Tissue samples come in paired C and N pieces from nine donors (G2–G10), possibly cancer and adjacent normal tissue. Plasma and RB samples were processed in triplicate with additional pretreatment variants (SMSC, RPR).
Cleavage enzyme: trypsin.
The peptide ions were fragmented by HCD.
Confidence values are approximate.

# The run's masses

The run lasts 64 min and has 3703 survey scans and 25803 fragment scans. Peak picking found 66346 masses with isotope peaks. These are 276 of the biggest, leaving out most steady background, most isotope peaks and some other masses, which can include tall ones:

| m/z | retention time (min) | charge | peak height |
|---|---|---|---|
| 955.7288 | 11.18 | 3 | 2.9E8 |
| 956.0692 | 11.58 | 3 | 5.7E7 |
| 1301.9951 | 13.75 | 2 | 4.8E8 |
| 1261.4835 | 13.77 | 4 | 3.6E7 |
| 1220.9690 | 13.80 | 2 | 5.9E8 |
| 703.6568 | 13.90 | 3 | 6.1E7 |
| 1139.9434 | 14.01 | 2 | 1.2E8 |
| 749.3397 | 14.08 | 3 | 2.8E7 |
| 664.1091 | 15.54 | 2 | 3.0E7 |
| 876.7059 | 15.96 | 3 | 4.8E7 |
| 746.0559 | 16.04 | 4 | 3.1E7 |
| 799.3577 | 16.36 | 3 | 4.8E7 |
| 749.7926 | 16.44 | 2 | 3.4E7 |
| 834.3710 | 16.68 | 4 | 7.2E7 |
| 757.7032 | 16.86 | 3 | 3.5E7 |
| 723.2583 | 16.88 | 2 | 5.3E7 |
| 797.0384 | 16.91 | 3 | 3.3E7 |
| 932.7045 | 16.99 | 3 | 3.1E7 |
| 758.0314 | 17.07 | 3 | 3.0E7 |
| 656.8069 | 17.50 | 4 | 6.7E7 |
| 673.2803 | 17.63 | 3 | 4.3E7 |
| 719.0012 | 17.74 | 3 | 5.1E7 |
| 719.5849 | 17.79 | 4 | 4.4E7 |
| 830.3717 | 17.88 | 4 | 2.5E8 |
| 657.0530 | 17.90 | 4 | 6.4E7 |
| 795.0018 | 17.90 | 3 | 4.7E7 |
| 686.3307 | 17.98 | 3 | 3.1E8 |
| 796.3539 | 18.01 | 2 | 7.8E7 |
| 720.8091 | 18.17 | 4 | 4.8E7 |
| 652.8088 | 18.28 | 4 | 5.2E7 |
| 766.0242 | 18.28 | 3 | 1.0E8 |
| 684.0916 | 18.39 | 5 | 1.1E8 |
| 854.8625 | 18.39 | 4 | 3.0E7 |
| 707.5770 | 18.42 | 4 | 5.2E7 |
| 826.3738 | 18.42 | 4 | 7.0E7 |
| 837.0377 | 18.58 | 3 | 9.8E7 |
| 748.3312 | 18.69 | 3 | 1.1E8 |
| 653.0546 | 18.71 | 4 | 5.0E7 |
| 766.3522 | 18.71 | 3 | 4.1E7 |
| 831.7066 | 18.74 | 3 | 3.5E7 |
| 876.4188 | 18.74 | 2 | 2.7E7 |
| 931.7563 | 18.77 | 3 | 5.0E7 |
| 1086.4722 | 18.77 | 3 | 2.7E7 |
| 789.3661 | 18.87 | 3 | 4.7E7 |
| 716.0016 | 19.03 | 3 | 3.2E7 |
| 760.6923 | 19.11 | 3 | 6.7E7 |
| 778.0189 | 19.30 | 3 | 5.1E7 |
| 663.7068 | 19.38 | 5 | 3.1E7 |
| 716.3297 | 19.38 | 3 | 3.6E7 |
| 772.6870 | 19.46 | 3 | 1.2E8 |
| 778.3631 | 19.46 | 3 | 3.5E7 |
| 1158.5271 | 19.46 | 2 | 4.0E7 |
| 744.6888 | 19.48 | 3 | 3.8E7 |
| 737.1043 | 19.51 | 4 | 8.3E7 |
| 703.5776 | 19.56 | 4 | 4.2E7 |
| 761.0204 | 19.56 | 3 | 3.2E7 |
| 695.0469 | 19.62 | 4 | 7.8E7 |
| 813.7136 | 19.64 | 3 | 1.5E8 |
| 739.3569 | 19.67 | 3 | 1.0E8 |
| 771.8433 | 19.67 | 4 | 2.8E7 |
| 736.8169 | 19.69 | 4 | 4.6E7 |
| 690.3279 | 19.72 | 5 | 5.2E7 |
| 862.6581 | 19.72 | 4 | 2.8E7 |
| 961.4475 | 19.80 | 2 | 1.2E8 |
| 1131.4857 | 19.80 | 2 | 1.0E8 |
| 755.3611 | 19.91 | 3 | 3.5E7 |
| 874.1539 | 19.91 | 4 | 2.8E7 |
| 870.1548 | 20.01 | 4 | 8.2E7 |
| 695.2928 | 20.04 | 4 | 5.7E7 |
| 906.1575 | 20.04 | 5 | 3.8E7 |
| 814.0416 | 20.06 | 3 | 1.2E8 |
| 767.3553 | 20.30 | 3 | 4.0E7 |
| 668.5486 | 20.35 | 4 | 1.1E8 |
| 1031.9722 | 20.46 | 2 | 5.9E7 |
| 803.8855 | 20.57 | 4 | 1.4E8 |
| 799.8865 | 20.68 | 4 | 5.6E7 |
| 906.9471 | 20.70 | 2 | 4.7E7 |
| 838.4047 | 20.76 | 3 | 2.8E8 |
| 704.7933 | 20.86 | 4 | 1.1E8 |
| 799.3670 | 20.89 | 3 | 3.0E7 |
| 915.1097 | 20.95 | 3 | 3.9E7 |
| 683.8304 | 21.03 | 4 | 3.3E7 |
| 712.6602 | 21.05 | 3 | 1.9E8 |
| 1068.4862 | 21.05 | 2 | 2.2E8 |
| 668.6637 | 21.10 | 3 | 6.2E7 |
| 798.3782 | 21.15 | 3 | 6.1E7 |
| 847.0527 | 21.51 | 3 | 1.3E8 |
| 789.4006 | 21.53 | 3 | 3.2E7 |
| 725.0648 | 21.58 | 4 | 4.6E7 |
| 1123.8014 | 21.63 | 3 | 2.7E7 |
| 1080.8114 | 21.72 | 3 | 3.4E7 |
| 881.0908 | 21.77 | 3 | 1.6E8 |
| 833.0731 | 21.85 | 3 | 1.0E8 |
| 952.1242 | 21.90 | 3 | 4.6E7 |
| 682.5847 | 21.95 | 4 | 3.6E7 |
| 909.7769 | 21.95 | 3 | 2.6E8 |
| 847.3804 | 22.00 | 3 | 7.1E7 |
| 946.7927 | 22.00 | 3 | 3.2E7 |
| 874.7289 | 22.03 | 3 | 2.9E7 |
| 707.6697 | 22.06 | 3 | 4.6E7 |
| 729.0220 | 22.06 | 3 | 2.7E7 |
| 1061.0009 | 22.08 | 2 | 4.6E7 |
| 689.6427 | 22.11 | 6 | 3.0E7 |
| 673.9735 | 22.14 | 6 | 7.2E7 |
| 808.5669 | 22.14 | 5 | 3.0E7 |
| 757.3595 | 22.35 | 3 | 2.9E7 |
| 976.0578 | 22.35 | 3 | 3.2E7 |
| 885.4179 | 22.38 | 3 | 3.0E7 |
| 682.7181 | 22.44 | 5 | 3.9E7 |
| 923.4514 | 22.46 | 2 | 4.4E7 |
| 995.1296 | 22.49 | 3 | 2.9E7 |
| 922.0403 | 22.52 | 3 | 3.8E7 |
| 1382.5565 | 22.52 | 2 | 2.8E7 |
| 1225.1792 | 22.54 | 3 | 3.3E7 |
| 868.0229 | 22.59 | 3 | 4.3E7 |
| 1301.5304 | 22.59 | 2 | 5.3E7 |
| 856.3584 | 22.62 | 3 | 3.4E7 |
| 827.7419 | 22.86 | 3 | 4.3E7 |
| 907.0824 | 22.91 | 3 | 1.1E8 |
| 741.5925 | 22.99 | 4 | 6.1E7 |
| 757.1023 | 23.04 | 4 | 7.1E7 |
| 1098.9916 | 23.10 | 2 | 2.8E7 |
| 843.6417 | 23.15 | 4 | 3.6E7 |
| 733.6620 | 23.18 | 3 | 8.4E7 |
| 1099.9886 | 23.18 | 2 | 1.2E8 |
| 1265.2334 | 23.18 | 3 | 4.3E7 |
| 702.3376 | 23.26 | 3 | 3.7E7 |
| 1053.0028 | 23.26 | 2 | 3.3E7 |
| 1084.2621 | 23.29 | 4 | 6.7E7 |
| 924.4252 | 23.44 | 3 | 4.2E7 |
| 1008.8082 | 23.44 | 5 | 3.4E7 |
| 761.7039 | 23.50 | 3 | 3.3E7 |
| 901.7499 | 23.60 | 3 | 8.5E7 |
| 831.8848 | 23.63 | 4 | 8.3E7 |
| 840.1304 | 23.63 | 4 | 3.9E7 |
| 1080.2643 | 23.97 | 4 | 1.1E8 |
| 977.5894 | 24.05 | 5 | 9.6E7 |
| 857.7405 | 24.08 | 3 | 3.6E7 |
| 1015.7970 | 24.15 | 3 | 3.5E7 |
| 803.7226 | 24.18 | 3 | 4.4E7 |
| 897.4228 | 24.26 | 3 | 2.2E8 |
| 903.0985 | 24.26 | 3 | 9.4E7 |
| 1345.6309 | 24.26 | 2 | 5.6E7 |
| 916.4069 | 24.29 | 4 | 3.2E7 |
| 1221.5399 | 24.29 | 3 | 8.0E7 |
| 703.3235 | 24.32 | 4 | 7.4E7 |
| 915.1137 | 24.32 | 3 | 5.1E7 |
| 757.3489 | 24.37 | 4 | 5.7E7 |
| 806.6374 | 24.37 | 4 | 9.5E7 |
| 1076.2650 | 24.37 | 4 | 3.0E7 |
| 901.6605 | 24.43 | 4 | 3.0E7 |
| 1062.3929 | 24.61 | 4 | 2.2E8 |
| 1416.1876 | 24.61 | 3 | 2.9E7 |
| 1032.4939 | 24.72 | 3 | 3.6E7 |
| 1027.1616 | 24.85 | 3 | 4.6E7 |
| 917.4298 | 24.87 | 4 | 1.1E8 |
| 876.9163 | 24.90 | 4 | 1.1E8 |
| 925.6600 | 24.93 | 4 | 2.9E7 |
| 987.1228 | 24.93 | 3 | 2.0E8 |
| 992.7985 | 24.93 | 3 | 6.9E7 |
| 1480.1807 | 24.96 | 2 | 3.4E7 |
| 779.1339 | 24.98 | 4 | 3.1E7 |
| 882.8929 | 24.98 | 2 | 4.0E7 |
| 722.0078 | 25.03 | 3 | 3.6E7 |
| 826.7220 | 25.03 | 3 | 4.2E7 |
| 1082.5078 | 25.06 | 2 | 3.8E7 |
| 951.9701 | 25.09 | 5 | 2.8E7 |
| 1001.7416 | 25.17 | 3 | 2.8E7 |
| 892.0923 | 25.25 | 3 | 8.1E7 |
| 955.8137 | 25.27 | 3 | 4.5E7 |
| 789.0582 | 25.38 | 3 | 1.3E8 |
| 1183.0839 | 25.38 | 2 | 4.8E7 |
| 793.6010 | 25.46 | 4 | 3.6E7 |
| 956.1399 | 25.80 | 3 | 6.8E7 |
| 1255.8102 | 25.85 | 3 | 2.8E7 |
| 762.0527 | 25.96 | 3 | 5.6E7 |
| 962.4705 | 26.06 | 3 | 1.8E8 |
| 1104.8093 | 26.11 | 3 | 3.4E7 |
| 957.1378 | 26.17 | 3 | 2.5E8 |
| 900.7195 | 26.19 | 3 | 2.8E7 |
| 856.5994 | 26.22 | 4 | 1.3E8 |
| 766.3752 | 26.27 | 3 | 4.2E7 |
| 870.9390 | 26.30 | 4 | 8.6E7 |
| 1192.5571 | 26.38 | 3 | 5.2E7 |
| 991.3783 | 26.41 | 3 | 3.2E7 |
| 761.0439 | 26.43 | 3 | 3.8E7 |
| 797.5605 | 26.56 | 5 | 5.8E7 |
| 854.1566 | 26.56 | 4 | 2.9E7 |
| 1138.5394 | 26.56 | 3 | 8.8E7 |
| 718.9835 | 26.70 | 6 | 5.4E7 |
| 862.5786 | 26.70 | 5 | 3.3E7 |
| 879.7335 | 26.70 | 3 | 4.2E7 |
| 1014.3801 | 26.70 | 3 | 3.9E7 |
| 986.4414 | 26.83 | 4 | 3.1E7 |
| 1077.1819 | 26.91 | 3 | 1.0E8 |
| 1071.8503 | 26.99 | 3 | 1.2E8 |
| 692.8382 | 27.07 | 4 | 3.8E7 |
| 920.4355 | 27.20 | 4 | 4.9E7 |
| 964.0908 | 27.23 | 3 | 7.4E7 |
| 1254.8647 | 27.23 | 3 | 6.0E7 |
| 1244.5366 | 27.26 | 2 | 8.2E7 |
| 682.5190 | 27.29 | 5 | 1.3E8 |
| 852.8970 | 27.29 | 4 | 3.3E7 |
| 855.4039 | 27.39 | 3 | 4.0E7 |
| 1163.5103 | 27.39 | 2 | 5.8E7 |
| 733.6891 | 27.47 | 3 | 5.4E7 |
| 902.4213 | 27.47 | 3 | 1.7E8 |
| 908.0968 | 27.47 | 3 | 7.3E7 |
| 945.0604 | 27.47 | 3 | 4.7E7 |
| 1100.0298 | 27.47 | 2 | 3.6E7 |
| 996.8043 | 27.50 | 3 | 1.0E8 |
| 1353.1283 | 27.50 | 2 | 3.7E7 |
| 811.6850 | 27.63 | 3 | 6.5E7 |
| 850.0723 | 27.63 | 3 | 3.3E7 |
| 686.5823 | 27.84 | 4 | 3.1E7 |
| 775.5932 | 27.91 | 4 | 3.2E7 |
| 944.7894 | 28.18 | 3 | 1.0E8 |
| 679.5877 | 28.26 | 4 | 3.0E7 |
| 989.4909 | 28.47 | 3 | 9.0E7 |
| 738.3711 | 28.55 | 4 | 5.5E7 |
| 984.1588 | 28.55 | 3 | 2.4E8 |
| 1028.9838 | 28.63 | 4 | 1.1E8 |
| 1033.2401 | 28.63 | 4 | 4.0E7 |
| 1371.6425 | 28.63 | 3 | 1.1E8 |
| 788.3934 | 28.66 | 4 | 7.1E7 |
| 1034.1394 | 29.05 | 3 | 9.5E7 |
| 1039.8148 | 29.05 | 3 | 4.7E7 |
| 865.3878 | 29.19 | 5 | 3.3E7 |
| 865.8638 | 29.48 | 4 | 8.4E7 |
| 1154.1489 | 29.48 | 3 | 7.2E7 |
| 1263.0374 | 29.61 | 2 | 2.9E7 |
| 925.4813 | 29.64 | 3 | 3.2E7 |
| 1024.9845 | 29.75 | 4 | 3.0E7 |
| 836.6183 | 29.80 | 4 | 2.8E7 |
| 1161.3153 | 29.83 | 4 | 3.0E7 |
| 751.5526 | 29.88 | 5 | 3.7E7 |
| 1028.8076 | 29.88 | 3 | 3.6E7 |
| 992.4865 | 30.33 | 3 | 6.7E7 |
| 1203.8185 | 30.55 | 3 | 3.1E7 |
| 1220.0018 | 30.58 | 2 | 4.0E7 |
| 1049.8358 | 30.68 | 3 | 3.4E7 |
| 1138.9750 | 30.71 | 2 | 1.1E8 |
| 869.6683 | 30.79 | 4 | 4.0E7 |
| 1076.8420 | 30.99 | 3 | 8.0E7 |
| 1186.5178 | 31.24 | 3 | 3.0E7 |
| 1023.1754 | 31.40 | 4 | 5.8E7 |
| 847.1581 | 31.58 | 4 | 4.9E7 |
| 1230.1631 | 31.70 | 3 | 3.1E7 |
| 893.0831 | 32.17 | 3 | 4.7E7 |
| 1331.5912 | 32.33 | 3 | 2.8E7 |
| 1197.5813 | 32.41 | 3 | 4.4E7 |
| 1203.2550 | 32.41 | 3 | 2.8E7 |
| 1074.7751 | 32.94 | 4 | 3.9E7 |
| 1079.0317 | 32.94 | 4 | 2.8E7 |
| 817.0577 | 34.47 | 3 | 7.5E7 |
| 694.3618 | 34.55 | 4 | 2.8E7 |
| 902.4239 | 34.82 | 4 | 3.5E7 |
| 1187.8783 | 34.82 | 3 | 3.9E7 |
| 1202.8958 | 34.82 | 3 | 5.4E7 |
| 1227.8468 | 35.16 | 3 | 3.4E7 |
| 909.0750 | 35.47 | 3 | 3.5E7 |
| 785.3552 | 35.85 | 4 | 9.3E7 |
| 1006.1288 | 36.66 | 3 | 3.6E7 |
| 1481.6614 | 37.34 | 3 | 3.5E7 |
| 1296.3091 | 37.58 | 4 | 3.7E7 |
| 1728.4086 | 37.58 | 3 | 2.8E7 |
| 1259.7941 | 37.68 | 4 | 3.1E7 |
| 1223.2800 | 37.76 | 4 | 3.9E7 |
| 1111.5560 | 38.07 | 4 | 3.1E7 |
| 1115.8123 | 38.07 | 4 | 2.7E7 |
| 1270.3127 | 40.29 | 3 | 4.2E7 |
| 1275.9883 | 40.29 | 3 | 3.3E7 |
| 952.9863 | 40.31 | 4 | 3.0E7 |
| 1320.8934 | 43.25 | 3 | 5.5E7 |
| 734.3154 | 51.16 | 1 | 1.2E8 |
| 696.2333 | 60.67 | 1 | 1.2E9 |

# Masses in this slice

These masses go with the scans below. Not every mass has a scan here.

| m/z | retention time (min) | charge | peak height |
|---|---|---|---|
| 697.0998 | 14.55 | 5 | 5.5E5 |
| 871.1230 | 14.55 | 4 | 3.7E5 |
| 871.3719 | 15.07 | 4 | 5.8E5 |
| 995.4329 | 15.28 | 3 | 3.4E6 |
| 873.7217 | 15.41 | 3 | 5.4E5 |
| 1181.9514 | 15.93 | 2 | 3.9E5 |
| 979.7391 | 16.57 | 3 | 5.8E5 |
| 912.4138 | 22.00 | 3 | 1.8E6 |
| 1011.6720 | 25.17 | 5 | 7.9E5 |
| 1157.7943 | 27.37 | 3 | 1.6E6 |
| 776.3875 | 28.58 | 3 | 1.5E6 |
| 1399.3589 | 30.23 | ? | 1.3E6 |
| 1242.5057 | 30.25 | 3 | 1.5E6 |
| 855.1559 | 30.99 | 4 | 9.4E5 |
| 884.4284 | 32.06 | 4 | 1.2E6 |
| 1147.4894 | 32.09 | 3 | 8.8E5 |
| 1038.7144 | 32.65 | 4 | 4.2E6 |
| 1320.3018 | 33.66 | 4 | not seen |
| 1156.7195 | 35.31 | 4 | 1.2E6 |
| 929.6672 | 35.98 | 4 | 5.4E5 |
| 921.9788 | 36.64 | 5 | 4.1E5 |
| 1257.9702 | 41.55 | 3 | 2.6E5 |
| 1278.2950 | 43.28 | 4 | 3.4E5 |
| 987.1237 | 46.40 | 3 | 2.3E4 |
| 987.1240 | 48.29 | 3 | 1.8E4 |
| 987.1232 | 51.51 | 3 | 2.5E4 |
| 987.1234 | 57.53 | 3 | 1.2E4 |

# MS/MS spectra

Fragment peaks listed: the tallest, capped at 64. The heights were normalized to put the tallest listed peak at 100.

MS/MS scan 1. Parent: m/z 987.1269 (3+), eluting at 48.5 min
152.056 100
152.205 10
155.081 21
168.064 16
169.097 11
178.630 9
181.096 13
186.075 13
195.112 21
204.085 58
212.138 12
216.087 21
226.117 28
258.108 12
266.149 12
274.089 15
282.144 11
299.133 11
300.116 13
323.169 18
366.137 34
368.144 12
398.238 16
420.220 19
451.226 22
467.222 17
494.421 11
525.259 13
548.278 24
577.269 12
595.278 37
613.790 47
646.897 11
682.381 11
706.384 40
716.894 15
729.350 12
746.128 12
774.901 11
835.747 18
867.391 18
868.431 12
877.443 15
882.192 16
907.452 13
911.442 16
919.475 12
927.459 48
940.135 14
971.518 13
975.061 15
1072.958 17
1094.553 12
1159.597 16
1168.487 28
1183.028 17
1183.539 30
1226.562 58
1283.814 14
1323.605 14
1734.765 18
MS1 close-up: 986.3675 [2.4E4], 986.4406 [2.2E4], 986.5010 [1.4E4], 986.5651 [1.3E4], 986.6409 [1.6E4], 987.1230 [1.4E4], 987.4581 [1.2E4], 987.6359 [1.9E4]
Match: GPP(ox)GAAGAP(ox)GPQGFQGPAGEP(ox)GEP(ox)GQTGPAGAR (30%)
Fragment assignments: 155.08 -> b2, 226.12 -> GPA internal, 258.11 -> AGE internal, 299.13 -> P(ox)GQ internal, 300.12 -> GEP(ox) internal, 467.22 -> b6, 577.27 -> b8-H2O, 595.28 -> b8, 613.79 -> y13^2, 927.46 -> y10, 1183.03 -> y25^2, 1183.54 -> y25^2 iso1, 1226.56 -> y13

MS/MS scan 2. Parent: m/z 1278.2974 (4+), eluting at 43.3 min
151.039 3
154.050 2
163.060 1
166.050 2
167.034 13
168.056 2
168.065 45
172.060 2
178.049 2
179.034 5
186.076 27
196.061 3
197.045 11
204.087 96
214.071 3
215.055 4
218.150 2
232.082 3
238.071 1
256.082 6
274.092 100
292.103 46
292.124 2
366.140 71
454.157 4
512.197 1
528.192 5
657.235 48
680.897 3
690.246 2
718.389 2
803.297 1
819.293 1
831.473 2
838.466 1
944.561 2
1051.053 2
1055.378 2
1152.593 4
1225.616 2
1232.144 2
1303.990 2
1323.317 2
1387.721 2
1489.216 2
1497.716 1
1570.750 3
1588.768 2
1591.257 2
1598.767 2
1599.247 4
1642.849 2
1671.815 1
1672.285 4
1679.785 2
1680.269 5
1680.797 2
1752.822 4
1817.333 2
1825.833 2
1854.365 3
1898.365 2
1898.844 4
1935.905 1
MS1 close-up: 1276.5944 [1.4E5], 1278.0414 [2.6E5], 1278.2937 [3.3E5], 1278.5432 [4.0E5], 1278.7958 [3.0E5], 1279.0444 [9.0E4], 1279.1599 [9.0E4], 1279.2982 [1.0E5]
Match: VLSN(HexNAc5Hex6Fuc1NeuAc3)NSDANLELINTWVAK picked at isotope +2 (90%)
Fragment assignments: 168.07 -> oxonium HexNAc-2H2O, 186.08 -> oxonium HexNAc-H2O, 204.09 -> oxonium HexNAc, 218.15 -> y2, 274.09 -> oxonium NeuAc-H2O, 292.10 -> oxonium NeuAc, 366.14 -> oxonium HexHexNAc, 512.20 -> oxonium HexHexNAcFuc, 528.19 -> oxonium Hex2HexNAc, 657.24 -> oxonium HexHexNAcNeuAc, 718.39 -> y6, 831.47 -> y7, 944.56 -> y8, 1051.05 -> Y0^2, 1152.59 -> Y1^2, 1225.62 -> Y1+Fuc^2

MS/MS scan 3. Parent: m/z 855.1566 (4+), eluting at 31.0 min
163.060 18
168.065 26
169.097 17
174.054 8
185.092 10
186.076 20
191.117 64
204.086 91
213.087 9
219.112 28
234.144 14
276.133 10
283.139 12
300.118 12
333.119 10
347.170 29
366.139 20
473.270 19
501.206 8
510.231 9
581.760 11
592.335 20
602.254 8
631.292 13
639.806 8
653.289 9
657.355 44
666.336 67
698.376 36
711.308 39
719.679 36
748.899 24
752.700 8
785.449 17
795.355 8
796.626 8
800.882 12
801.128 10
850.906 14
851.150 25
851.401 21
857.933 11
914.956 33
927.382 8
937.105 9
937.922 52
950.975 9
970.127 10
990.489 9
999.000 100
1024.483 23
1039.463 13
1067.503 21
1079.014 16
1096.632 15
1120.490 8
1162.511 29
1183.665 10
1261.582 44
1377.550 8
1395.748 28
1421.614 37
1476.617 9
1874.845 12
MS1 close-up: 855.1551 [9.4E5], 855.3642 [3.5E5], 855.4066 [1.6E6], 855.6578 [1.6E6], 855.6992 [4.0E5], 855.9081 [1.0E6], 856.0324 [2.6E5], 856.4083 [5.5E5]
Match: AFQYVETHGEVC(cam)PANW(diox)TPDSPTIKPSPAASK (90%)
Fragment assignments: 169.10 -> PA internal, 185.09 -> SP internal, 191.12 -> a2, 213.09 -> PD internal, 219.11 -> b2, 234.14 -> y2, 276.13 -> FQ internal, 283.14 -> PAN internal, 300.12 -> PDS internal, 333.12 -> NW(diox) internal, 347.17 -> b3, 473.27 -> y5, 501.21 -> PANW(diox) internal, 510.23 -> b4, 581.76 -> b10^2, 592.34 -> y12^2, 602.25 -> PANW(diox)T internal, 631.29 -> b11^2, 657.36 -> y7, 666.34 -> y19^3, 698.38 -> y14^2, 711.31 -> b12^2, 719.68 -> y20^3, 748.90 -> y15^2, 752.70 -> y21^3, 785.45 -> y8, 795.36 -> b14^2, 850.91 -> prec-NH3^4, 851.15 -> prec-NH3^4 iso1, 851.40 -> prec-NH3^4 iso2, 857.93 -> y16^2, 914.96 -> y17^2, 937.11 -> y26^3, 970.13 -> y27^3, 990.49 -> y19-NH3^2, 999.00 -> y19^2, 1024.48 -> y28^3, 1079.01 -> y20^2, 1096.63 -> y11, 1162.51 -> b10, 1183.67 -> y12, 1261.58 -> b11, 1395.75 -> y14, 1421.61 -> b12

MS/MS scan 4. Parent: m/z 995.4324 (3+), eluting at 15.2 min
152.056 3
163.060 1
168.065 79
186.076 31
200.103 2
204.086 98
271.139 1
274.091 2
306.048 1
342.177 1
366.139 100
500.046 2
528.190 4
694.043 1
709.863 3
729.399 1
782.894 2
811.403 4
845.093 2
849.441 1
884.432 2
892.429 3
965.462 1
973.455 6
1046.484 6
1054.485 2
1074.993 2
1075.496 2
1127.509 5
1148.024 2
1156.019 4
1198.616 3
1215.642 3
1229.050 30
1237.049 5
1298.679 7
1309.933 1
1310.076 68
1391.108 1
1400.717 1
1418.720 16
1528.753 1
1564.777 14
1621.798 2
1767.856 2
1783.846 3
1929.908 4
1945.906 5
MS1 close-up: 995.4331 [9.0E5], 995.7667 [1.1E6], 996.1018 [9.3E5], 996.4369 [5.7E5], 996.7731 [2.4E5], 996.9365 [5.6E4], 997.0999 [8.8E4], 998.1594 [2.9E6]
Match: AQAALDKAN(HexNAc4Hex5Fuc1)ASR (90%)
Fragment assignments: 168.07 -> oxonium HexNAc-2H2O, 186.08 -> oxonium HexNAc-H2O, 200.10 -> b2, 204.09 -> oxonium HexNAc, 271.14 -> b3, 342.18 -> b4, 366.14 -> oxonium HexHexNAc, 528.19 -> oxonium Hex2HexNAc, 709.86 -> Y1^2, 782.89 -> Y1+Fuc^2, 811.40 -> Y2^2, 884.43 -> Y2+Fuc^2, 892.43 -> Y3^2, 973.46 -> Y4^2, 1054.49 -> Y5^2, 1215.64 -> Y0, 1418.72 -> Y1, 1564.78 -> Y1+Fuc, 1621.80 -> Y2, 1767.86 -> Y2+Fuc, 1783.85 -> Y3, 1945.91 -> Y4

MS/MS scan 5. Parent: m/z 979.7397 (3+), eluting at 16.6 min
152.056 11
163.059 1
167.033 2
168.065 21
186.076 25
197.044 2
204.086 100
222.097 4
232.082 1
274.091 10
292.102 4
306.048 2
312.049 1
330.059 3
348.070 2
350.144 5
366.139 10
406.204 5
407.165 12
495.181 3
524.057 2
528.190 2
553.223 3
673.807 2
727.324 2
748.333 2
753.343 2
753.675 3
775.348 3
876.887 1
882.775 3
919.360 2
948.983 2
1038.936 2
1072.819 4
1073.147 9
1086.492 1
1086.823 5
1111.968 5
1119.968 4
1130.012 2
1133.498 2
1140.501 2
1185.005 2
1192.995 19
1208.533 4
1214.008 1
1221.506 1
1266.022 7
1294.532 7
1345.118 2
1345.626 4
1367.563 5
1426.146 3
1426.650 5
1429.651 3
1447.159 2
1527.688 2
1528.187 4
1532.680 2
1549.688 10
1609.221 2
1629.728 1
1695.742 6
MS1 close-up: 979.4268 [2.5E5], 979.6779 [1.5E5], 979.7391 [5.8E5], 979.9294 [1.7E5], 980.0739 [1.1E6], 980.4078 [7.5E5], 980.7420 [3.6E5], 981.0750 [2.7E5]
Match: NVTLHC(cam)TDGSSR, glycosylated (about 1591 Da of glycan, composition uncertain) (90%)
Fragment assignments: 168.07 -> oxonium HexNAc-2H2O, 186.08 -> oxonium HexNAc-H2O, 204.09 -> oxonium HexNAc, 366.14 -> oxonium HexHexNAc, 406.20 -> y4, 528.19 -> oxonium Hex2HexNAc, 673.81 -> Y0^2, 775.35 -> Y1^2, 876.89 -> Y2^2, 919.36 -> y8, 1038.94 -> Y4^2, 1119.97 -> Y5^2, 1133.50 -> y10, 1549.69 -> Y1, 1695.74 -> Y1+Fuc

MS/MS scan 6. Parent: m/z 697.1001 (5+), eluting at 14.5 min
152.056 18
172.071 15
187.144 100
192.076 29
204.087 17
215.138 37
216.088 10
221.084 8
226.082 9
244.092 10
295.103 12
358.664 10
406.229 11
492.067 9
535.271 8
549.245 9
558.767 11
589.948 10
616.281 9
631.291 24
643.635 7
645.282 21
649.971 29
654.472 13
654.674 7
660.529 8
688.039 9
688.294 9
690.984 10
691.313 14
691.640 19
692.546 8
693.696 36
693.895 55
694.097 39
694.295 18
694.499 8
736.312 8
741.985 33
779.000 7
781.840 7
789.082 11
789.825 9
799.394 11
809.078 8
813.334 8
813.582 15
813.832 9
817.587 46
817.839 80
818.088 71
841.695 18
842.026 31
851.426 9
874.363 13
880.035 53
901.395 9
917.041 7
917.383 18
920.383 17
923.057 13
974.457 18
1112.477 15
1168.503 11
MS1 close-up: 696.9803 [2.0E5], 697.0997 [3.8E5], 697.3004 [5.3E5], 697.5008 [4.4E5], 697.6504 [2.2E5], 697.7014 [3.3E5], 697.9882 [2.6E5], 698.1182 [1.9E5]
Match: TLNGGSDAQDGNQPQHNGESNEDSKDNHEASTK (90%)
Fragment assignments: 187.14 -> a2, 215.14 -> b2, 406.23 -> y4, 535.27 -> y5, 558.77 -> y10^2, 616.28 -> y11^2, 645.28 -> b7, 693.70 -> prec-NH3^5, 693.90 -> prec-NH3^5 iso1, 694.10 -> prec-NH3^5 iso2, 694.30 -> prec-NH3^5 iso3, 741.99 -> y20^3, 841.70 -> y23^3, 842.03 -> y23^3 iso1, 874.36 -> y16^2, 880.04 -> y24^3, 901.40 -> y8, 1112.48 -> y20^2

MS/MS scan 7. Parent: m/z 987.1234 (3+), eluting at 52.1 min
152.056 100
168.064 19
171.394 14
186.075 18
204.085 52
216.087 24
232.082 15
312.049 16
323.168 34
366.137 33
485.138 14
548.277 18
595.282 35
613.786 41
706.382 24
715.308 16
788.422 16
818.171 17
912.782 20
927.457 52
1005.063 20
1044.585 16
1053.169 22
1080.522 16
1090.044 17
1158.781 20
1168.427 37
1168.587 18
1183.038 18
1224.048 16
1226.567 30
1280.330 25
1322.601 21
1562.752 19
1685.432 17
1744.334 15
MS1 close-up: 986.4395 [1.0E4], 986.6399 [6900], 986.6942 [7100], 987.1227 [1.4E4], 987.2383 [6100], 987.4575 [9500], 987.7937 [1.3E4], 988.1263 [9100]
Match: GPP(ox)GAAGAP(ox)GPQGFQGPAGEP(ox)GEP(ox)GQTGPAGAR (30%)
Fragment assignments: 595.28 -> b8, 613.79 -> y13^2, 927.46 -> y10, 1183.04 -> y25^2, 1226.57 -> y13, 1322.60 -> b15

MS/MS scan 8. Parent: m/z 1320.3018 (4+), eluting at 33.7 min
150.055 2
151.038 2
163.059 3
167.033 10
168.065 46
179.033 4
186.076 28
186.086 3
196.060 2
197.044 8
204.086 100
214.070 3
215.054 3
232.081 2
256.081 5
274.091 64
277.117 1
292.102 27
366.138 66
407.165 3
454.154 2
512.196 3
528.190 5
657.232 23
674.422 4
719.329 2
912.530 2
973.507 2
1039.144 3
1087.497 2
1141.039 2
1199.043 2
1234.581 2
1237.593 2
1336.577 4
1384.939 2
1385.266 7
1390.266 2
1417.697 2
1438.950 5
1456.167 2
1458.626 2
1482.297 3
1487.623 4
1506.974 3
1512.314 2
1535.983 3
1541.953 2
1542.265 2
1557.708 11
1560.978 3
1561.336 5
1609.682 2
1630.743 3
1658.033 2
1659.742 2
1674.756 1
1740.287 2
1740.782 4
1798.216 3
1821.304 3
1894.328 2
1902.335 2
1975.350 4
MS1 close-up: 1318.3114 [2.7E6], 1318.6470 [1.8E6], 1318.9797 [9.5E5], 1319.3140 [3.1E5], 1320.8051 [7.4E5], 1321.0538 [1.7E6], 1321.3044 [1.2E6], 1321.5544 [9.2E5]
Match: unassigned

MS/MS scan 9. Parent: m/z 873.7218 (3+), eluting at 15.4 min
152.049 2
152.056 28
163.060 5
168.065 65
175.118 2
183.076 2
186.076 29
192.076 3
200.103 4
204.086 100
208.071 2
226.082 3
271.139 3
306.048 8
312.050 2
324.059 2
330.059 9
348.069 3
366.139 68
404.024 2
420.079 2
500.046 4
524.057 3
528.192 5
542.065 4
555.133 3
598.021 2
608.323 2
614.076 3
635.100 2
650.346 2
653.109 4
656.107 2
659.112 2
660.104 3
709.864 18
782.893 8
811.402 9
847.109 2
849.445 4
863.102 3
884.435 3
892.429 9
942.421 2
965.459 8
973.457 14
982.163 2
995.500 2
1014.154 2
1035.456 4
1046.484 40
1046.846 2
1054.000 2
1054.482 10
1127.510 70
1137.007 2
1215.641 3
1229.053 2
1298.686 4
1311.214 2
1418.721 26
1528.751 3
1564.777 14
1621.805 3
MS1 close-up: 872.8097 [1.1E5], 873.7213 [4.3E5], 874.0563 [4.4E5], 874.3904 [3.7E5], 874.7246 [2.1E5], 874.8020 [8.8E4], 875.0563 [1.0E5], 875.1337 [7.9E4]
Match: AQAALDKAN(HexNAc3Hex4Fuc1)ASR (90%)
Fragment assignments: 168.07 -> oxonium HexNAc-2H2O, 175.12 -> y1, 183.08 -> b2-NH3, 186.08 -> oxonium HexNAc-H2O, 200.10 -> b2, 204.09 -> oxonium HexNAc, 271.14 -> b3, 366.14 -> oxonium HexHexNAc, 528.19 -> oxonium Hex2HexNAc, 608.32 -> Y0^2, 709.86 -> Y1^2, 782.89 -> Y1+Fuc^2, 811.40 -> Y2^2, 884.44 -> Y2+Fuc^2, 892.43 -> Y3^2, 973.46 -> Y4^2, 1054.48 -> Y5^2, 1215.64 -> Y0, 1418.72 -> Y1, 1564.78 -> Y1+Fuc, 1621.81 -> Y2

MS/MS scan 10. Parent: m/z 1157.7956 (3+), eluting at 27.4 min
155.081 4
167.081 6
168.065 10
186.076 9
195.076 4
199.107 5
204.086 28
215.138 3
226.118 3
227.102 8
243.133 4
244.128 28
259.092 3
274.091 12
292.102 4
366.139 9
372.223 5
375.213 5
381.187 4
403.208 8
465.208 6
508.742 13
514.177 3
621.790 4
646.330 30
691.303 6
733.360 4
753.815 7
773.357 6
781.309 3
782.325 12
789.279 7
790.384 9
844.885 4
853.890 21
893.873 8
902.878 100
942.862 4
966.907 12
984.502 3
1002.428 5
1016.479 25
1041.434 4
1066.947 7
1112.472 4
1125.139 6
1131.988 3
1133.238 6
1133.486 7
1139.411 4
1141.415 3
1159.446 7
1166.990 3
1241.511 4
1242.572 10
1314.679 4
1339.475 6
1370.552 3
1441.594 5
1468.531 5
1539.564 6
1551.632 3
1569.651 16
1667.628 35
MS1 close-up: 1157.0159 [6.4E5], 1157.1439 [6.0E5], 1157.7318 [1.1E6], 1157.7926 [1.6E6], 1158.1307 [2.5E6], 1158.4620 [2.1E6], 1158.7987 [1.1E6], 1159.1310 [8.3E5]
Match: LEEGVAS(ph)DEEAEEAQPGSGPS(ph)PEPEGSPPAHPQ (85%)
Fragment assignments: 155.08 -> PG internal, 215.14 -> a2, 226.12 -> y2-H2O, 227.10 -> y2-NH3, 243.13 -> b2, 244.13 -> y2, 259.09 -> EE internal, 381.19 -> y3, 403.21 -> PPAH internal, 508.74 -> y10^2, 621.79 -> y12^2, 646.33 -> y6, 733.36 -> y7, 753.82 -> y14^2, 773.36 -> y8-NH3, 782.33 -> y15^2, 790.38 -> y8, 853.89 -> y18-H3PO4^2, 893.87 -> y18-H2O^2, 902.88 -> y18^2, 966.91 -> y19^2, 1002.43 -> y20^2, 1016.48 -> y10, 1041.43 -> b10-H3PO4, 1066.95 -> y21^2, 1112.47 -> b11-H3PO4, 1125.14 -> prec-H3PO4^3, 1139.41 -> b10, 1166.99 -> y23^2, 1241.51 -> b12-H3PO4, 1242.57 -> y12, 1370.55 -> b13-H3PO4, 1441.59 -> b14-H3PO4, 1468.53 -> b13, 1539.56 -> b14, 1569.65 -> b15-H3PO4, 1667.63 -> b15

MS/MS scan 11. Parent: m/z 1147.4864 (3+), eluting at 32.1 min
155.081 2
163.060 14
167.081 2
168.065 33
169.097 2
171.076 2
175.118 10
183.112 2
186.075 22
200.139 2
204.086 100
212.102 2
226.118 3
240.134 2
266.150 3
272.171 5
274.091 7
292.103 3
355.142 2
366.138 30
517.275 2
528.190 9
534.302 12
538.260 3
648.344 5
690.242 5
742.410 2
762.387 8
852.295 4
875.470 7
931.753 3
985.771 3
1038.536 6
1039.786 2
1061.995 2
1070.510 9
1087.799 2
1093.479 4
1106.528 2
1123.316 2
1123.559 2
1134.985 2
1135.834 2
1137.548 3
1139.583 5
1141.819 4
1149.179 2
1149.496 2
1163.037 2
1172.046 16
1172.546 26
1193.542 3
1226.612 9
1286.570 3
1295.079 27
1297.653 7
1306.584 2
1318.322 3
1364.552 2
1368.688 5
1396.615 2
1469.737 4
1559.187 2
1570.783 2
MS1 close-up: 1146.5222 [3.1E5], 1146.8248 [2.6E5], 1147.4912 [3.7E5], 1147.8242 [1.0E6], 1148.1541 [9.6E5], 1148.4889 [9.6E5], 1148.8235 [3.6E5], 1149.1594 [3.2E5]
Match: MDPPC(cam)TNTTAASTYLNNPYVR carrying about 1054 Da of N-glycan of unsettled composition (90%)
Fragment assignments: 168.07 -> oxonium HexNAc-2H2O, 175.12 -> y1, 186.08 -> oxonium HexNAc-H2O, 204.09 -> oxonium HexNAc, 212.10 -> NP internal, 355.14 -> PPC(cam) internal, 366.14 -> oxonium HexHexNAc, 517.28 -> y4-NH3, 528.19 -> oxonium Hex2HexNAc, 534.30 -> y4, 648.34 -> y5, 762.39 -> y6, 875.47 -> y7, 1038.54 -> y8, 1062.00 -> y19-NH3^2, 1070.51 -> y19^2, 1139.58 -> y9, 1193.54 -> Y0^2, 1226.61 -> y10, 1295.08 -> Y1^2, 1297.65 -> y11, 1368.69 -> y12, 1396.62 -> Y2^2, 1469.74 -> y13, 1570.78 -> y14

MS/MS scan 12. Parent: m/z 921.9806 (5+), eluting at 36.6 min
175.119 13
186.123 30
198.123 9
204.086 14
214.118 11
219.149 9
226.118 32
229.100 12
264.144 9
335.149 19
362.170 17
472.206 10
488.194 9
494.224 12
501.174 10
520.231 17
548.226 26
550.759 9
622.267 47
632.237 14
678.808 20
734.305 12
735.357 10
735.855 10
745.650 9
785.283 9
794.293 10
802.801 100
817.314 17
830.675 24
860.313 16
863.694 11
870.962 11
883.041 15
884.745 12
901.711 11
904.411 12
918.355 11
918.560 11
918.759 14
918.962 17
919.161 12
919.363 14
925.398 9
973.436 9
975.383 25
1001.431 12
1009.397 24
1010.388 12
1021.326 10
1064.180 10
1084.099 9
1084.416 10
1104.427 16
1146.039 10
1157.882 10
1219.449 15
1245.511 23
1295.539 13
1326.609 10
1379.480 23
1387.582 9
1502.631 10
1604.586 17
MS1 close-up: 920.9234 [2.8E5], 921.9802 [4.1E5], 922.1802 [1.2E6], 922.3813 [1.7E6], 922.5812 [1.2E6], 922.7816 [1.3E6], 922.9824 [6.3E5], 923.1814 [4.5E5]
Match: C(pyrocam)LPGHWGLSHDLLGC(cam)RPC(cam)DC(cam)DVGGALDPQC(cam)DEGTGQC(cam)HC(cam)R (70%)
Fragment assignments: 175.12 -> y1, 198.12 -> PQ-CO internal, 214.12 -> VGG internal, 226.12 -> PQ internal, 229.10 -> a2, 335.15 -> y2, 472.21 -> y3, 488.19 -> y8^2, 501.17 -> DPQC(cam) internal, 520.23 -> a5, 548.23 -> b5, 622.27 -> b11^2, 632.24 -> y4, 678.81 -> b12^2, 734.31 -> b6, 735.36 -> b13^2, 735.86 -> b13^2 iso1, 794.29 -> y13-NH3^2, 802.80 -> y13^2, 817.31 -> y6, 830.68 -> b21^3, 860.31 -> y14^2, 863.69 -> b22^3, 901.71 -> b24^3, 904.41 -> b8, 918.36 -> y7, 925.40 -> b25^3, 973.44 -> b9-H2O, 975.38 -> y8, 1001.43 -> b27^3, 1009.40 -> y18^2, 1084.10 -> y28^3, 1104.43 -> y9, 1219.45 -> y10, 1245.51 -> b21^2, 1379.48 -> y11, 1387.58 -> b25^2, 1604.59 -> y13

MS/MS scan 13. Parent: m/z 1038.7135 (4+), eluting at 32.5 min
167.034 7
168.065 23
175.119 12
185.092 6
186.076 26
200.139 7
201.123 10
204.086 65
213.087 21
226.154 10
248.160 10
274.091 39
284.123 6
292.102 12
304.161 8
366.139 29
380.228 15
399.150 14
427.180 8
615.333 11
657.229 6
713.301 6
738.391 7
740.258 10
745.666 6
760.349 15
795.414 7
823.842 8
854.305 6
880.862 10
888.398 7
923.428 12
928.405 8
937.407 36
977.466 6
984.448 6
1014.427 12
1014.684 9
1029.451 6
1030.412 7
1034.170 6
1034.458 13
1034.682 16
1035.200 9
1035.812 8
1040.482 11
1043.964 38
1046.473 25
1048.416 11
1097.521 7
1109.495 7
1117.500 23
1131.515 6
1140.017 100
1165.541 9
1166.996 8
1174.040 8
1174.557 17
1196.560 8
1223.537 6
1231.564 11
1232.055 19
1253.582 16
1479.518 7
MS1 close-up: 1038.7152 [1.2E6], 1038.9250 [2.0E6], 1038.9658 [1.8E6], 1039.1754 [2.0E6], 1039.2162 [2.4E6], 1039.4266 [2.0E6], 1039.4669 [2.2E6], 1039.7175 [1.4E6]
Match: EKDAESVEC(cam)PDADSLNIPDVDEEGYSIKPETNQNDTK (90%)
Fragment assignments: 248.16 -> y2, 284.12 -> PDA internal, 399.15 -> PDAD internal, 427.18 -> b4-NH3, 760.35 -> y20^3, 823.84 -> b15^2, 880.86 -> b16^2, 888.40 -> b8, 928.41 -> b17-H2O^2, 937.41 -> b17^2, 984.45 -> y17^2, 1029.45 -> y9-NH3, 1030.41 -> b9-H2O, 1034.46 -> prec-NH3^4, 1046.47 -> y9, 1048.42 -> b9, 1131.52 -> y20-NH3^2, 1140.02 -> y20^2, 1174.56 -> y10, 1196.56 -> y21^2, 1253.58 -> y22^2

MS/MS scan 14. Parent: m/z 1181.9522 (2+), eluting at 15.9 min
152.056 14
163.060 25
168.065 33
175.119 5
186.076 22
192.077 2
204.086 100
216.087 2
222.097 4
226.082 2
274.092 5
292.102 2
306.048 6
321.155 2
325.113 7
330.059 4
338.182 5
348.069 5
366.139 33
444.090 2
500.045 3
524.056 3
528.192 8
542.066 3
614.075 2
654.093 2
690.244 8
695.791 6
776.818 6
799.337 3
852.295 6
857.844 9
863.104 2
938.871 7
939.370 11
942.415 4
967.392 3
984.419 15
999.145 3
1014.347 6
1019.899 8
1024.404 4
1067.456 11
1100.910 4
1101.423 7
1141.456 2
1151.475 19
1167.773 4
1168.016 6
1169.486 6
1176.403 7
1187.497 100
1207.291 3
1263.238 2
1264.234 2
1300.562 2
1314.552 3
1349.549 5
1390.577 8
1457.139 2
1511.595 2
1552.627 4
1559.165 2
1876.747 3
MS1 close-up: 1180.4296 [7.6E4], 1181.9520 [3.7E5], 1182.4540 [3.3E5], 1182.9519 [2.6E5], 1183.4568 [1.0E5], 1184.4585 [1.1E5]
Match: NASNMEYR, glycosylated (about 1378 Da of glycan, composition uncertain) (90%)
Fragment assignments: 168.07 -> oxonium HexNAc-2H2O, 175.12 -> y1, 186.08 -> oxonium HexNAc-H2O, 204.09 -> oxonium HexNAc, 321.16 -> y2-NH3, 338.18 -> y2, 366.14 -> oxonium HexHexNAc, 528.19 -> oxonium Hex2HexNAc, 695.79 -> Y2^2, 776.82 -> Y3^2, 799.34 -> y6, 857.84 -> Y4^2, 938.87 -> Y5^2, 939.37 -> Y5^2 iso1, 984.42 -> Y0, 1187.50 -> Y1, 1390.58 -> Y2, 1552.63 -> Y3, 1876.75 -> Y5

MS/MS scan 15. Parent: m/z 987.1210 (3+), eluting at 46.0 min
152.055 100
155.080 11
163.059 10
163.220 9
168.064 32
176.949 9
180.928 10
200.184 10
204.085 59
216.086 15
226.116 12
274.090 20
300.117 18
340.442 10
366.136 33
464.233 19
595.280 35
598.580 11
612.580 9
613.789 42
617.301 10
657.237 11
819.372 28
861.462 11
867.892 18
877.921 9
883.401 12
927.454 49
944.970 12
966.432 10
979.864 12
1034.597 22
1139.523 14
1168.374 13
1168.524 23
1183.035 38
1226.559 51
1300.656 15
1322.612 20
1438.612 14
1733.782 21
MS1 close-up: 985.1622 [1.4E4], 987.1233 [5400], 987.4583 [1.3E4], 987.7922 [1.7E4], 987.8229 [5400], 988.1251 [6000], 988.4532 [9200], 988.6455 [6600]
Match: GPP(ox)GAAGAP(ox)GPQGFQGPAGEP(ox)GEP(ox)GQTGPAGAR (35%)
Fragment assignments: 155.08 -> b2, 226.12 -> GPA internal, 300.12 -> GEP(ox) internal, 464.23 -> y10^2, 595.28 -> b8, 613.79 -> y13^2, 819.37 -> y18^2, 883.40 -> y19^2, 927.45 -> y10, 1183.04 -> y25^2, 1226.56 -> y13, 1322.61 -> b15, 1733.78 -> b20

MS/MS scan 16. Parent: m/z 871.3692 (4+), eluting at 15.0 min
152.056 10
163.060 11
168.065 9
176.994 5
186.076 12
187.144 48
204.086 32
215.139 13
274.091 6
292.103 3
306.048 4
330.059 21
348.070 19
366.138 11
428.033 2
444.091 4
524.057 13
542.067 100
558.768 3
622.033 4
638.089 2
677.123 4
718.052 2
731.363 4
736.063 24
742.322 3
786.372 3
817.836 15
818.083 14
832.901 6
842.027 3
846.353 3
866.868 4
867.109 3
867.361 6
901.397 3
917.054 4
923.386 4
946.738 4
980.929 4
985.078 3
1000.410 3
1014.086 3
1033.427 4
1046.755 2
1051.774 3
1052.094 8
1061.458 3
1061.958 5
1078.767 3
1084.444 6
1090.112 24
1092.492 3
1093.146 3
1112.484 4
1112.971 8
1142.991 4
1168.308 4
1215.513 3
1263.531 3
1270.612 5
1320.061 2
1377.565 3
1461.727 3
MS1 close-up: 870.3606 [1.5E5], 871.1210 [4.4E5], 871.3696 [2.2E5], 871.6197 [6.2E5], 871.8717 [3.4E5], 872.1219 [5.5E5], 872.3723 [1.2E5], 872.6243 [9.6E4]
Match: TLNGGSDAQDGNQPQHN(deam)GESNEDSKDNHEASTK (45%); alternatively TLNGGSDAQDGNQPQHNGESN(deam)EDSKDNHEASTK (35%)
These differ only in where the modification sits.
Fragment assignments for the leading candidate: 187.14 -> a2, 215.14 -> b2, 558.77 -> y10^2, 742.32 -> y20^3, 786.37 -> y7, 817.84 -> y31^4, 818.08 -> y31^4 iso1, 842.03 -> y23^3, 866.87 -> prec-H2O^4, 867.11 -> prec-NH3^4, 867.36 -> prec-NH3^4 iso1, 901.40 -> y8, 923.39 -> y17-NH3^2, 946.74 -> y26^3, 985.08 -> y27^3, 1000.41 -> y18^2, 1014.09 -> y28^3, 1052.09 -> y30^3, 1090.11 -> y31^3, 1112.97 -> y20^2, 1320.06 -> y24^2

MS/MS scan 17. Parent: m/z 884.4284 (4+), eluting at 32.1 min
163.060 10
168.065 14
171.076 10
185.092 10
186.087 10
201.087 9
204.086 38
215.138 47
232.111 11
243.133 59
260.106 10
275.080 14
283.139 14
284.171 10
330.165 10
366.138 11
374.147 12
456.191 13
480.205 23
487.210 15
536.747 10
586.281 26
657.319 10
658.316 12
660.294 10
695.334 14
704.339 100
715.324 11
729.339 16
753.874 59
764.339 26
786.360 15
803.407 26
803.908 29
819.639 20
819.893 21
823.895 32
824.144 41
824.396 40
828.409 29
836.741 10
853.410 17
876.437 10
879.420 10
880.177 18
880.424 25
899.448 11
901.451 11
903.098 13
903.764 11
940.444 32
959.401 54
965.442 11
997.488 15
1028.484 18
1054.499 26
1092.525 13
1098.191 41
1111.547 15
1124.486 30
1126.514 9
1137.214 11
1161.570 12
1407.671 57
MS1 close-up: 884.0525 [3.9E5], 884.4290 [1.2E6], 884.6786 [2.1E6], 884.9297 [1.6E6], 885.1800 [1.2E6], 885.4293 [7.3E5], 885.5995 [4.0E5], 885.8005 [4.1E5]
Match: IEPSSSQVAEGQTLDLNC(cam)VVPGQSHAQVTW(diox)HK (35%)
Fragment assignments: 185.09 -> PS internal, 186.09 -> GQ internal, 201.09 -> AE internal, 215.14 -> a2, 232.11 -> C(cam)V-CO internal, 243.13 -> b2, 260.11 -> C(cam)V internal, 275.08 -> NC(cam) internal, 283.14 -> PGQ internal, 284.17 -> y2, 330.17 -> TLD internal, 374.15 -> NC(cam)V internal, 487.21 -> PSSSQ internal, 586.28 -> PSSSQV internal, 695.33 -> y12-H2O^2, 704.34 -> y12^2, 729.34 -> b7, 753.87 -> y13^2, 803.41 -> y14^2, 803.91 -> y14^2 iso1, 823.90 -> y30^4, 824.14 -> y30^4 iso1, 824.40 -> y30^4 iso2, 828.41 -> b8, 879.42 -> y23^3, 880.18 -> prec-NH3^4, 880.42 -> prec-NH3^4 iso1, 899.45 -> b9, 901.45 -> y7, 903.10 -> y24^3, 940.44 -> y16^2, 1028.48 -> b10, 1054.50 -> y18^2, 1098.19 -> y30^3, 1161.57 -> y20^2, 1407.67 -> y12

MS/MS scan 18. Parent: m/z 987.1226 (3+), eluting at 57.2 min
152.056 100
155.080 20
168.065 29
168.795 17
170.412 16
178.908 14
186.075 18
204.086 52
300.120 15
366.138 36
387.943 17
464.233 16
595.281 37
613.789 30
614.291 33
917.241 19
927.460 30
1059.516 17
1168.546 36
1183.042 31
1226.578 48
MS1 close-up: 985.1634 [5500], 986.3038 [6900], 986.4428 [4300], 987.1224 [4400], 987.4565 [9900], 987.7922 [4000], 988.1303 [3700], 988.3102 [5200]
Match: GPP(ox)GAAGAP(ox)GPQGFQGPAGEP(ox)GEP(ox)GQTGPAGAR (30%)
Fragment assignments: 155.08 -> b2, 300.12 -> GEP(ox) internal, 464.23 -> y10^2, 595.28 -> b8, 613.79 -> y13^2, 614.29 -> y13^2 iso1, 927.46 -> y10, 1183.04 -> y25^2, 1226.58 -> y13

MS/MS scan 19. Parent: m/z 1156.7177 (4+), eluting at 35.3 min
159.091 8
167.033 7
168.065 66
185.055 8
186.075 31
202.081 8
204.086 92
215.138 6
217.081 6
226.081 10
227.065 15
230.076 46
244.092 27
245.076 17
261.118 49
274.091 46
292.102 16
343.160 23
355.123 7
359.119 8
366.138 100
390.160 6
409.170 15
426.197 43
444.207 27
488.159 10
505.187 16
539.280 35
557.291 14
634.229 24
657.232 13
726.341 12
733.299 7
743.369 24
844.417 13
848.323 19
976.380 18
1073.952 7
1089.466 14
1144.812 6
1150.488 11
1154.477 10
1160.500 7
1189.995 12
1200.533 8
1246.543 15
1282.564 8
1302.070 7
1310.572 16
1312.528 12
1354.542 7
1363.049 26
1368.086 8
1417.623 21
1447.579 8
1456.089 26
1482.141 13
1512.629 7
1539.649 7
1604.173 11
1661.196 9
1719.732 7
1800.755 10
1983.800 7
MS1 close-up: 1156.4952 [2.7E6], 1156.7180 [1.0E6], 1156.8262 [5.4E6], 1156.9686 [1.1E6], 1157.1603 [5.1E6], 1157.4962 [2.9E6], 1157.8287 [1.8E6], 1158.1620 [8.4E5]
Match: unassigned

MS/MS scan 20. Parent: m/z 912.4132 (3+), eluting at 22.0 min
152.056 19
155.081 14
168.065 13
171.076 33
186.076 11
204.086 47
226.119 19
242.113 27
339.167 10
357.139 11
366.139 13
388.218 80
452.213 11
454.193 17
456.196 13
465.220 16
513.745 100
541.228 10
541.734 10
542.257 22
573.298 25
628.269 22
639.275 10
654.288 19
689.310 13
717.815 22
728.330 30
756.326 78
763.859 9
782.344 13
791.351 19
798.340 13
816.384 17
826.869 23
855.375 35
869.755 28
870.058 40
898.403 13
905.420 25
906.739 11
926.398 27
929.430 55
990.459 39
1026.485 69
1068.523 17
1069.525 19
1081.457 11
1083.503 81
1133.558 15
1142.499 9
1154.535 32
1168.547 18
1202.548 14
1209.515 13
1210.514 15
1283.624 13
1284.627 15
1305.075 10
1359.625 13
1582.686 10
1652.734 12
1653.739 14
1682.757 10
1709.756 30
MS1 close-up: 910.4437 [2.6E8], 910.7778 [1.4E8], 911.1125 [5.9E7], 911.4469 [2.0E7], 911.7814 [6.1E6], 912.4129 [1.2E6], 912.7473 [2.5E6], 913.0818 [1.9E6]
Match: GAP(ox)GDRGEP(ox)GP(ox)P(ox)GPAGFAGPP(ox)GADGQP(ox)GAK (35%)
Fragment assignments: 155.08 -> GP internal, 171.08 -> P(ox)G internal, 226.12 -> GPA internal, 242.11 -> b3, 339.17 -> P(ox)GPA internal, 357.14 -> AP(ox)GD internal, 388.22 -> y4, 452.21 -> P(ox)P(ox)GPA internal, 454.19 -> P(ox)GP(ox)P(ox)G internal, 465.22 -> y10^2, 513.75 -> y11^2, 542.26 -> y12^2, 573.30 -> y6, 628.27 -> P(ox)GDRGE internal, 689.31 -> b15^2, 717.82 -> b16^2, 728.33 -> a8, 756.33 -> b8, 763.86 -> y17^2, 782.34 -> b17-H2O^2, 791.35 -> b17^2, 816.38 -> y9, 826.87 -> b18^2, 855.38 -> b19^2, 898.40 -> a10, 905.42 -> y20^2, 906.74 -> prec-NH3^3, 926.40 -> b10, 929.43 -> y10, 990.46 -> y22^2, 1026.49 -> y11, 1083.50 -> y12, 1154.54 -> y13, 1209.52 -> b13, 1210.51 -> b13 iso1, 1652.73 -> b18, 1653.74 -> b18 iso1, 1709.76 -> b19

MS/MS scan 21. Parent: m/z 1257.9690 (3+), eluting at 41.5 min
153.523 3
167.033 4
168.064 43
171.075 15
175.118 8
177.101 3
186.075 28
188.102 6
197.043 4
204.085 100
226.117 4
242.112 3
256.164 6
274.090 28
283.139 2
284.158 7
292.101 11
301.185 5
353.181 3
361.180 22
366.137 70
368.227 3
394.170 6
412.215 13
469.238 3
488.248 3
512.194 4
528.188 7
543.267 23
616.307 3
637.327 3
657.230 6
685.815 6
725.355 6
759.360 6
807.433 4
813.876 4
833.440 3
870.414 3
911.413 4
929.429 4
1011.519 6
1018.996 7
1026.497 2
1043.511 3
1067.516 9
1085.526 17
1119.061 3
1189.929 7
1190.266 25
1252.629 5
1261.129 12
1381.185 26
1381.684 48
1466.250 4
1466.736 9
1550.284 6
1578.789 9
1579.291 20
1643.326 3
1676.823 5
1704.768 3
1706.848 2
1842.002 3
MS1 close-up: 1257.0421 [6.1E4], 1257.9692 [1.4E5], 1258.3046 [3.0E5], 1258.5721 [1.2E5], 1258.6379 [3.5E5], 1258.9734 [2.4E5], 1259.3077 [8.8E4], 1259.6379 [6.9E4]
Match: GFP(ox)GLQGPAGLP(ox)GAP(ox)GISLPSLIAGQP(ox)GDP(ox)GRP(ox)GLDGER (35%)
Fragment assignments: 175.12 -> y1, 177.10 -> a2, 226.12 -> GPA internal, 242.11 -> P(ox)GA internal, 283.14 -> QGP internal, 284.16 -> P(ox)GL internal, 361.18 -> y3, 412.22 -> P(ox)GLQ internal, 469.24 -> P(ox)GLQG internal, 488.25 -> b5, 543.27 -> y10^2, 616.31 -> b6, 685.82 -> y13^2, 759.36 -> y7, 813.88 -> y16^2, 870.41 -> y17^2, 1011.52 -> b11, 1019.00 -> y20^2, 1067.52 -> y10-H2O, 1085.53 -> y10, 1119.06 -> y22^2, 1189.93 -> y37^3, 1190.27 -> y37^3 iso1, 1252.63 -> b14, 1381.19 -> y28^2, 1381.68 -> y28^2 iso1, 1466.25 -> y30^2, 1550.28 -> y32^2, 1578.79 -> y33^2, 1579.29 -> y33^2 iso1

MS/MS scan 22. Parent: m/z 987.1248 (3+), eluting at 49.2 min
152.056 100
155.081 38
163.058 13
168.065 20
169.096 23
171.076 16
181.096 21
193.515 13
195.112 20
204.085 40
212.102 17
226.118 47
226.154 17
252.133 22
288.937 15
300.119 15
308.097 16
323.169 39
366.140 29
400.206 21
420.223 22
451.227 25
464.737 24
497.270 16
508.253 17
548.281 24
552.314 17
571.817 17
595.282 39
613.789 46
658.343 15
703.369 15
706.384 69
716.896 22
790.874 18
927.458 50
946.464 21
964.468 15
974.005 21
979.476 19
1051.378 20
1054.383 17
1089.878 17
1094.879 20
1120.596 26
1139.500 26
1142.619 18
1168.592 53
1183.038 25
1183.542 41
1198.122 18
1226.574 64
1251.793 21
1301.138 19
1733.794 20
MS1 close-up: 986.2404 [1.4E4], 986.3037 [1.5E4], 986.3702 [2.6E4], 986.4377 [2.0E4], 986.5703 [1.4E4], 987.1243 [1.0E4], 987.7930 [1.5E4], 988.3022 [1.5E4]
Match: GPP(ox)GAAGAP(ox)GPQGFQGPAGEP(ox)GEP(ox)GQTGPAGAR (30%)
Fragment assignments: 155.08 -> b2, 226.12 -> GPA internal, 300.12 -> GEP(ox) internal, 595.28 -> b8, 613.79 -> y13^2, 790.87 -> y17^2, 927.46 -> y10, 1183.04 -> y25^2, 1183.54 -> y25^2 iso1, 1226.57 -> y13, 1733.79 -> b20

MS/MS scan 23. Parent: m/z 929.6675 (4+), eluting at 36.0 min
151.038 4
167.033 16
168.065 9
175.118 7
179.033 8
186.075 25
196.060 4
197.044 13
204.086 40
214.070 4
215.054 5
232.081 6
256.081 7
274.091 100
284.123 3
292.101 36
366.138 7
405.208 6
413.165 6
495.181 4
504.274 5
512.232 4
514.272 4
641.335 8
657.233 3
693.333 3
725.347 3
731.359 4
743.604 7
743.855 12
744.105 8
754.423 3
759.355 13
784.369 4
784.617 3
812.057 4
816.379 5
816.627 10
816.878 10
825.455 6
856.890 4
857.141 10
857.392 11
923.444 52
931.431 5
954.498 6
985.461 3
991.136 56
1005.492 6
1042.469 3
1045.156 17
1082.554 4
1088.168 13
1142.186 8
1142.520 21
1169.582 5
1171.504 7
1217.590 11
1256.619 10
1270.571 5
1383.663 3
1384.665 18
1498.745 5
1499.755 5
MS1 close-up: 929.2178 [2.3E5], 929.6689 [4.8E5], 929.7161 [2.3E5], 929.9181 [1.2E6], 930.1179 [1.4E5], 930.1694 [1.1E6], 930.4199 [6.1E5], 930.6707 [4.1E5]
Match: GQGRGTAMPGEEVLESSQEALHVTER with O-linked sugar of composition HexNAc1Hex1NeuAc2 (+947.323 Da) (unlocalised) (90%)
Fragment assignments: 168.07 -> oxonium HexNAc-2H2O, 175.12 -> y1, 186.08 -> oxonium HexNAc-H2O, 204.09 -> oxonium HexNAc, 274.09 -> oxonium NeuAc-H2O, 284.12 -> PGE internal, 292.10 -> oxonium NeuAc, 366.14 -> oxonium HexHexNAc, 405.21 -> y3, 413.17 -> PGEE internal, 504.27 -> y4, 512.23 -> PGEEV internal, 641.34 -> y5, 657.23 -> oxonium HexHexNAcNeuAc, 693.33 -> y12^2, 731.36 -> a8, 743.60 -> Y1^4, 743.86 -> Y1^4 iso1, 744.11 -> Y1^4 iso2, 754.42 -> y6, 759.36 -> b8, 825.46 -> y7, 923.44 -> Y0^3, 954.50 -> y8, 991.14 -> Y1^3, 1005.49 -> y18^2, 1042.47 -> b11, 1082.55 -> y9, 1169.58 -> y10, 1171.50 -> b12, 1256.62 -> y11, 1270.57 -> b13, 1383.66 -> b14, 1384.67 -> Y0^2, 1498.75 -> y13, 1499.76 -> y13 iso1

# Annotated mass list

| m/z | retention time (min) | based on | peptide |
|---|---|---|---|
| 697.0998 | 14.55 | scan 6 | TLNGGSDAQDGNQPQHNGESNEDSKDNHEASTK |
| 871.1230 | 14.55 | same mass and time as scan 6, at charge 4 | TLNGGSDAQDGNQPQHNGESNEDSKDNHEASTK |
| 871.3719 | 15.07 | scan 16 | TLNGGSDAQDGNQPQHN(deam)GESNEDSKDNHEASTK (only a guess) |
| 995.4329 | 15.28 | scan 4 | AQAALDKAN(HexNAc4Hex5Fuc1)ASR |
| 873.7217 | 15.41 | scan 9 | AQAALDKAN(HexNAc3Hex4Fuc1)ASR |
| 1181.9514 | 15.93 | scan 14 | NASNMEYR with an N-glycan of about 1378 Da, composition not settled |
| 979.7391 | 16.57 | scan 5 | NVTLHC(cam)TDGSSR, glycosylated (about 1591 Da of glycan, composition uncertain) |
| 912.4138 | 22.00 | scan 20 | GAP(ox)GDRGEP(ox)GP(ox)P(ox)GPAGFAGPP(ox)GADGQP(ox)GAK (only a guess) |
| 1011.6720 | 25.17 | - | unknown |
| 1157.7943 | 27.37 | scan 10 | LEEGVAS(ph)DEEAEEAQPGSGPS(ph)PEPEGSPPAHPQ |
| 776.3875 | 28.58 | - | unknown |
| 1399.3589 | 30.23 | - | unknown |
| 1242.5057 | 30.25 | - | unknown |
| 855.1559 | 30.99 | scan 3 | AFQYVETHGEVC(cam)PANW(diox)TPDSPTIKPSPAASK |
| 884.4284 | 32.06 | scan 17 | IEPSSSQVAEGQTLDLNC(cam)VVPGQSHAQVTW(diox)HK (only a guess) |
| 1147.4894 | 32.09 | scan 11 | MDPPC(cam)TNTTAASTYLNNPYVR with an N-glycan of about 1054 Da, composition not settled |
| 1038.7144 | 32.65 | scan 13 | EKDAESVEC(cam)PDADSLNIPDVDEEGYSIKPETNQNDTK |
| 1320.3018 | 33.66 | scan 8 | unknown |
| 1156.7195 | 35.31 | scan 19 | unknown |
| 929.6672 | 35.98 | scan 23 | GQGRGTAMPGEEVLESSQEALHVTER plus O-linked sugar of composition HexNAc1Hex1NeuAc2 (+947.323 Da), site not determined |
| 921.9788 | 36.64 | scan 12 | C(pyrocam)LPGHWGLSHDLLGC(cam)RPC(cam)DC(cam)DVGGALDPQC(cam)DEGTGQC(cam)HC(cam)R (uncertain) |
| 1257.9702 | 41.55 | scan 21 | GFP(ox)GLQGPAGLP(ox)GAP(ox)GISLPSLIAGQP(ox)GDP(ox)GRP(ox)GLDGER (only a guess) |
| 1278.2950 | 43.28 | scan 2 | VLSN(HexNAc5Hex6Fuc1NeuAc3)NSDANLELINTWVAK picked at isotope +2 |
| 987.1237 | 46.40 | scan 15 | GPP(ox)GAAGAP(ox)GPQGFQGPAGEP(ox)GEP(ox)GQTGPAGAR (only a guess) |
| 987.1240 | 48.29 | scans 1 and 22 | GPP(ox)GAAGAP(ox)GPQGFQGPAGEP(ox)GEP(ox)GQTGPAGAR (only a guess) |
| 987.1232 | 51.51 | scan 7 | GPP(ox)GAAGAP(ox)GPQGFQGPAGEP(ox)GEP(ox)GQTGPAGAR (only a guess) |
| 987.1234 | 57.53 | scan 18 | GPP(ox)GAAGAP(ox)GPQGFQGPAGEP(ox)GEP(ox)GQTGPAGAR (only a guess) |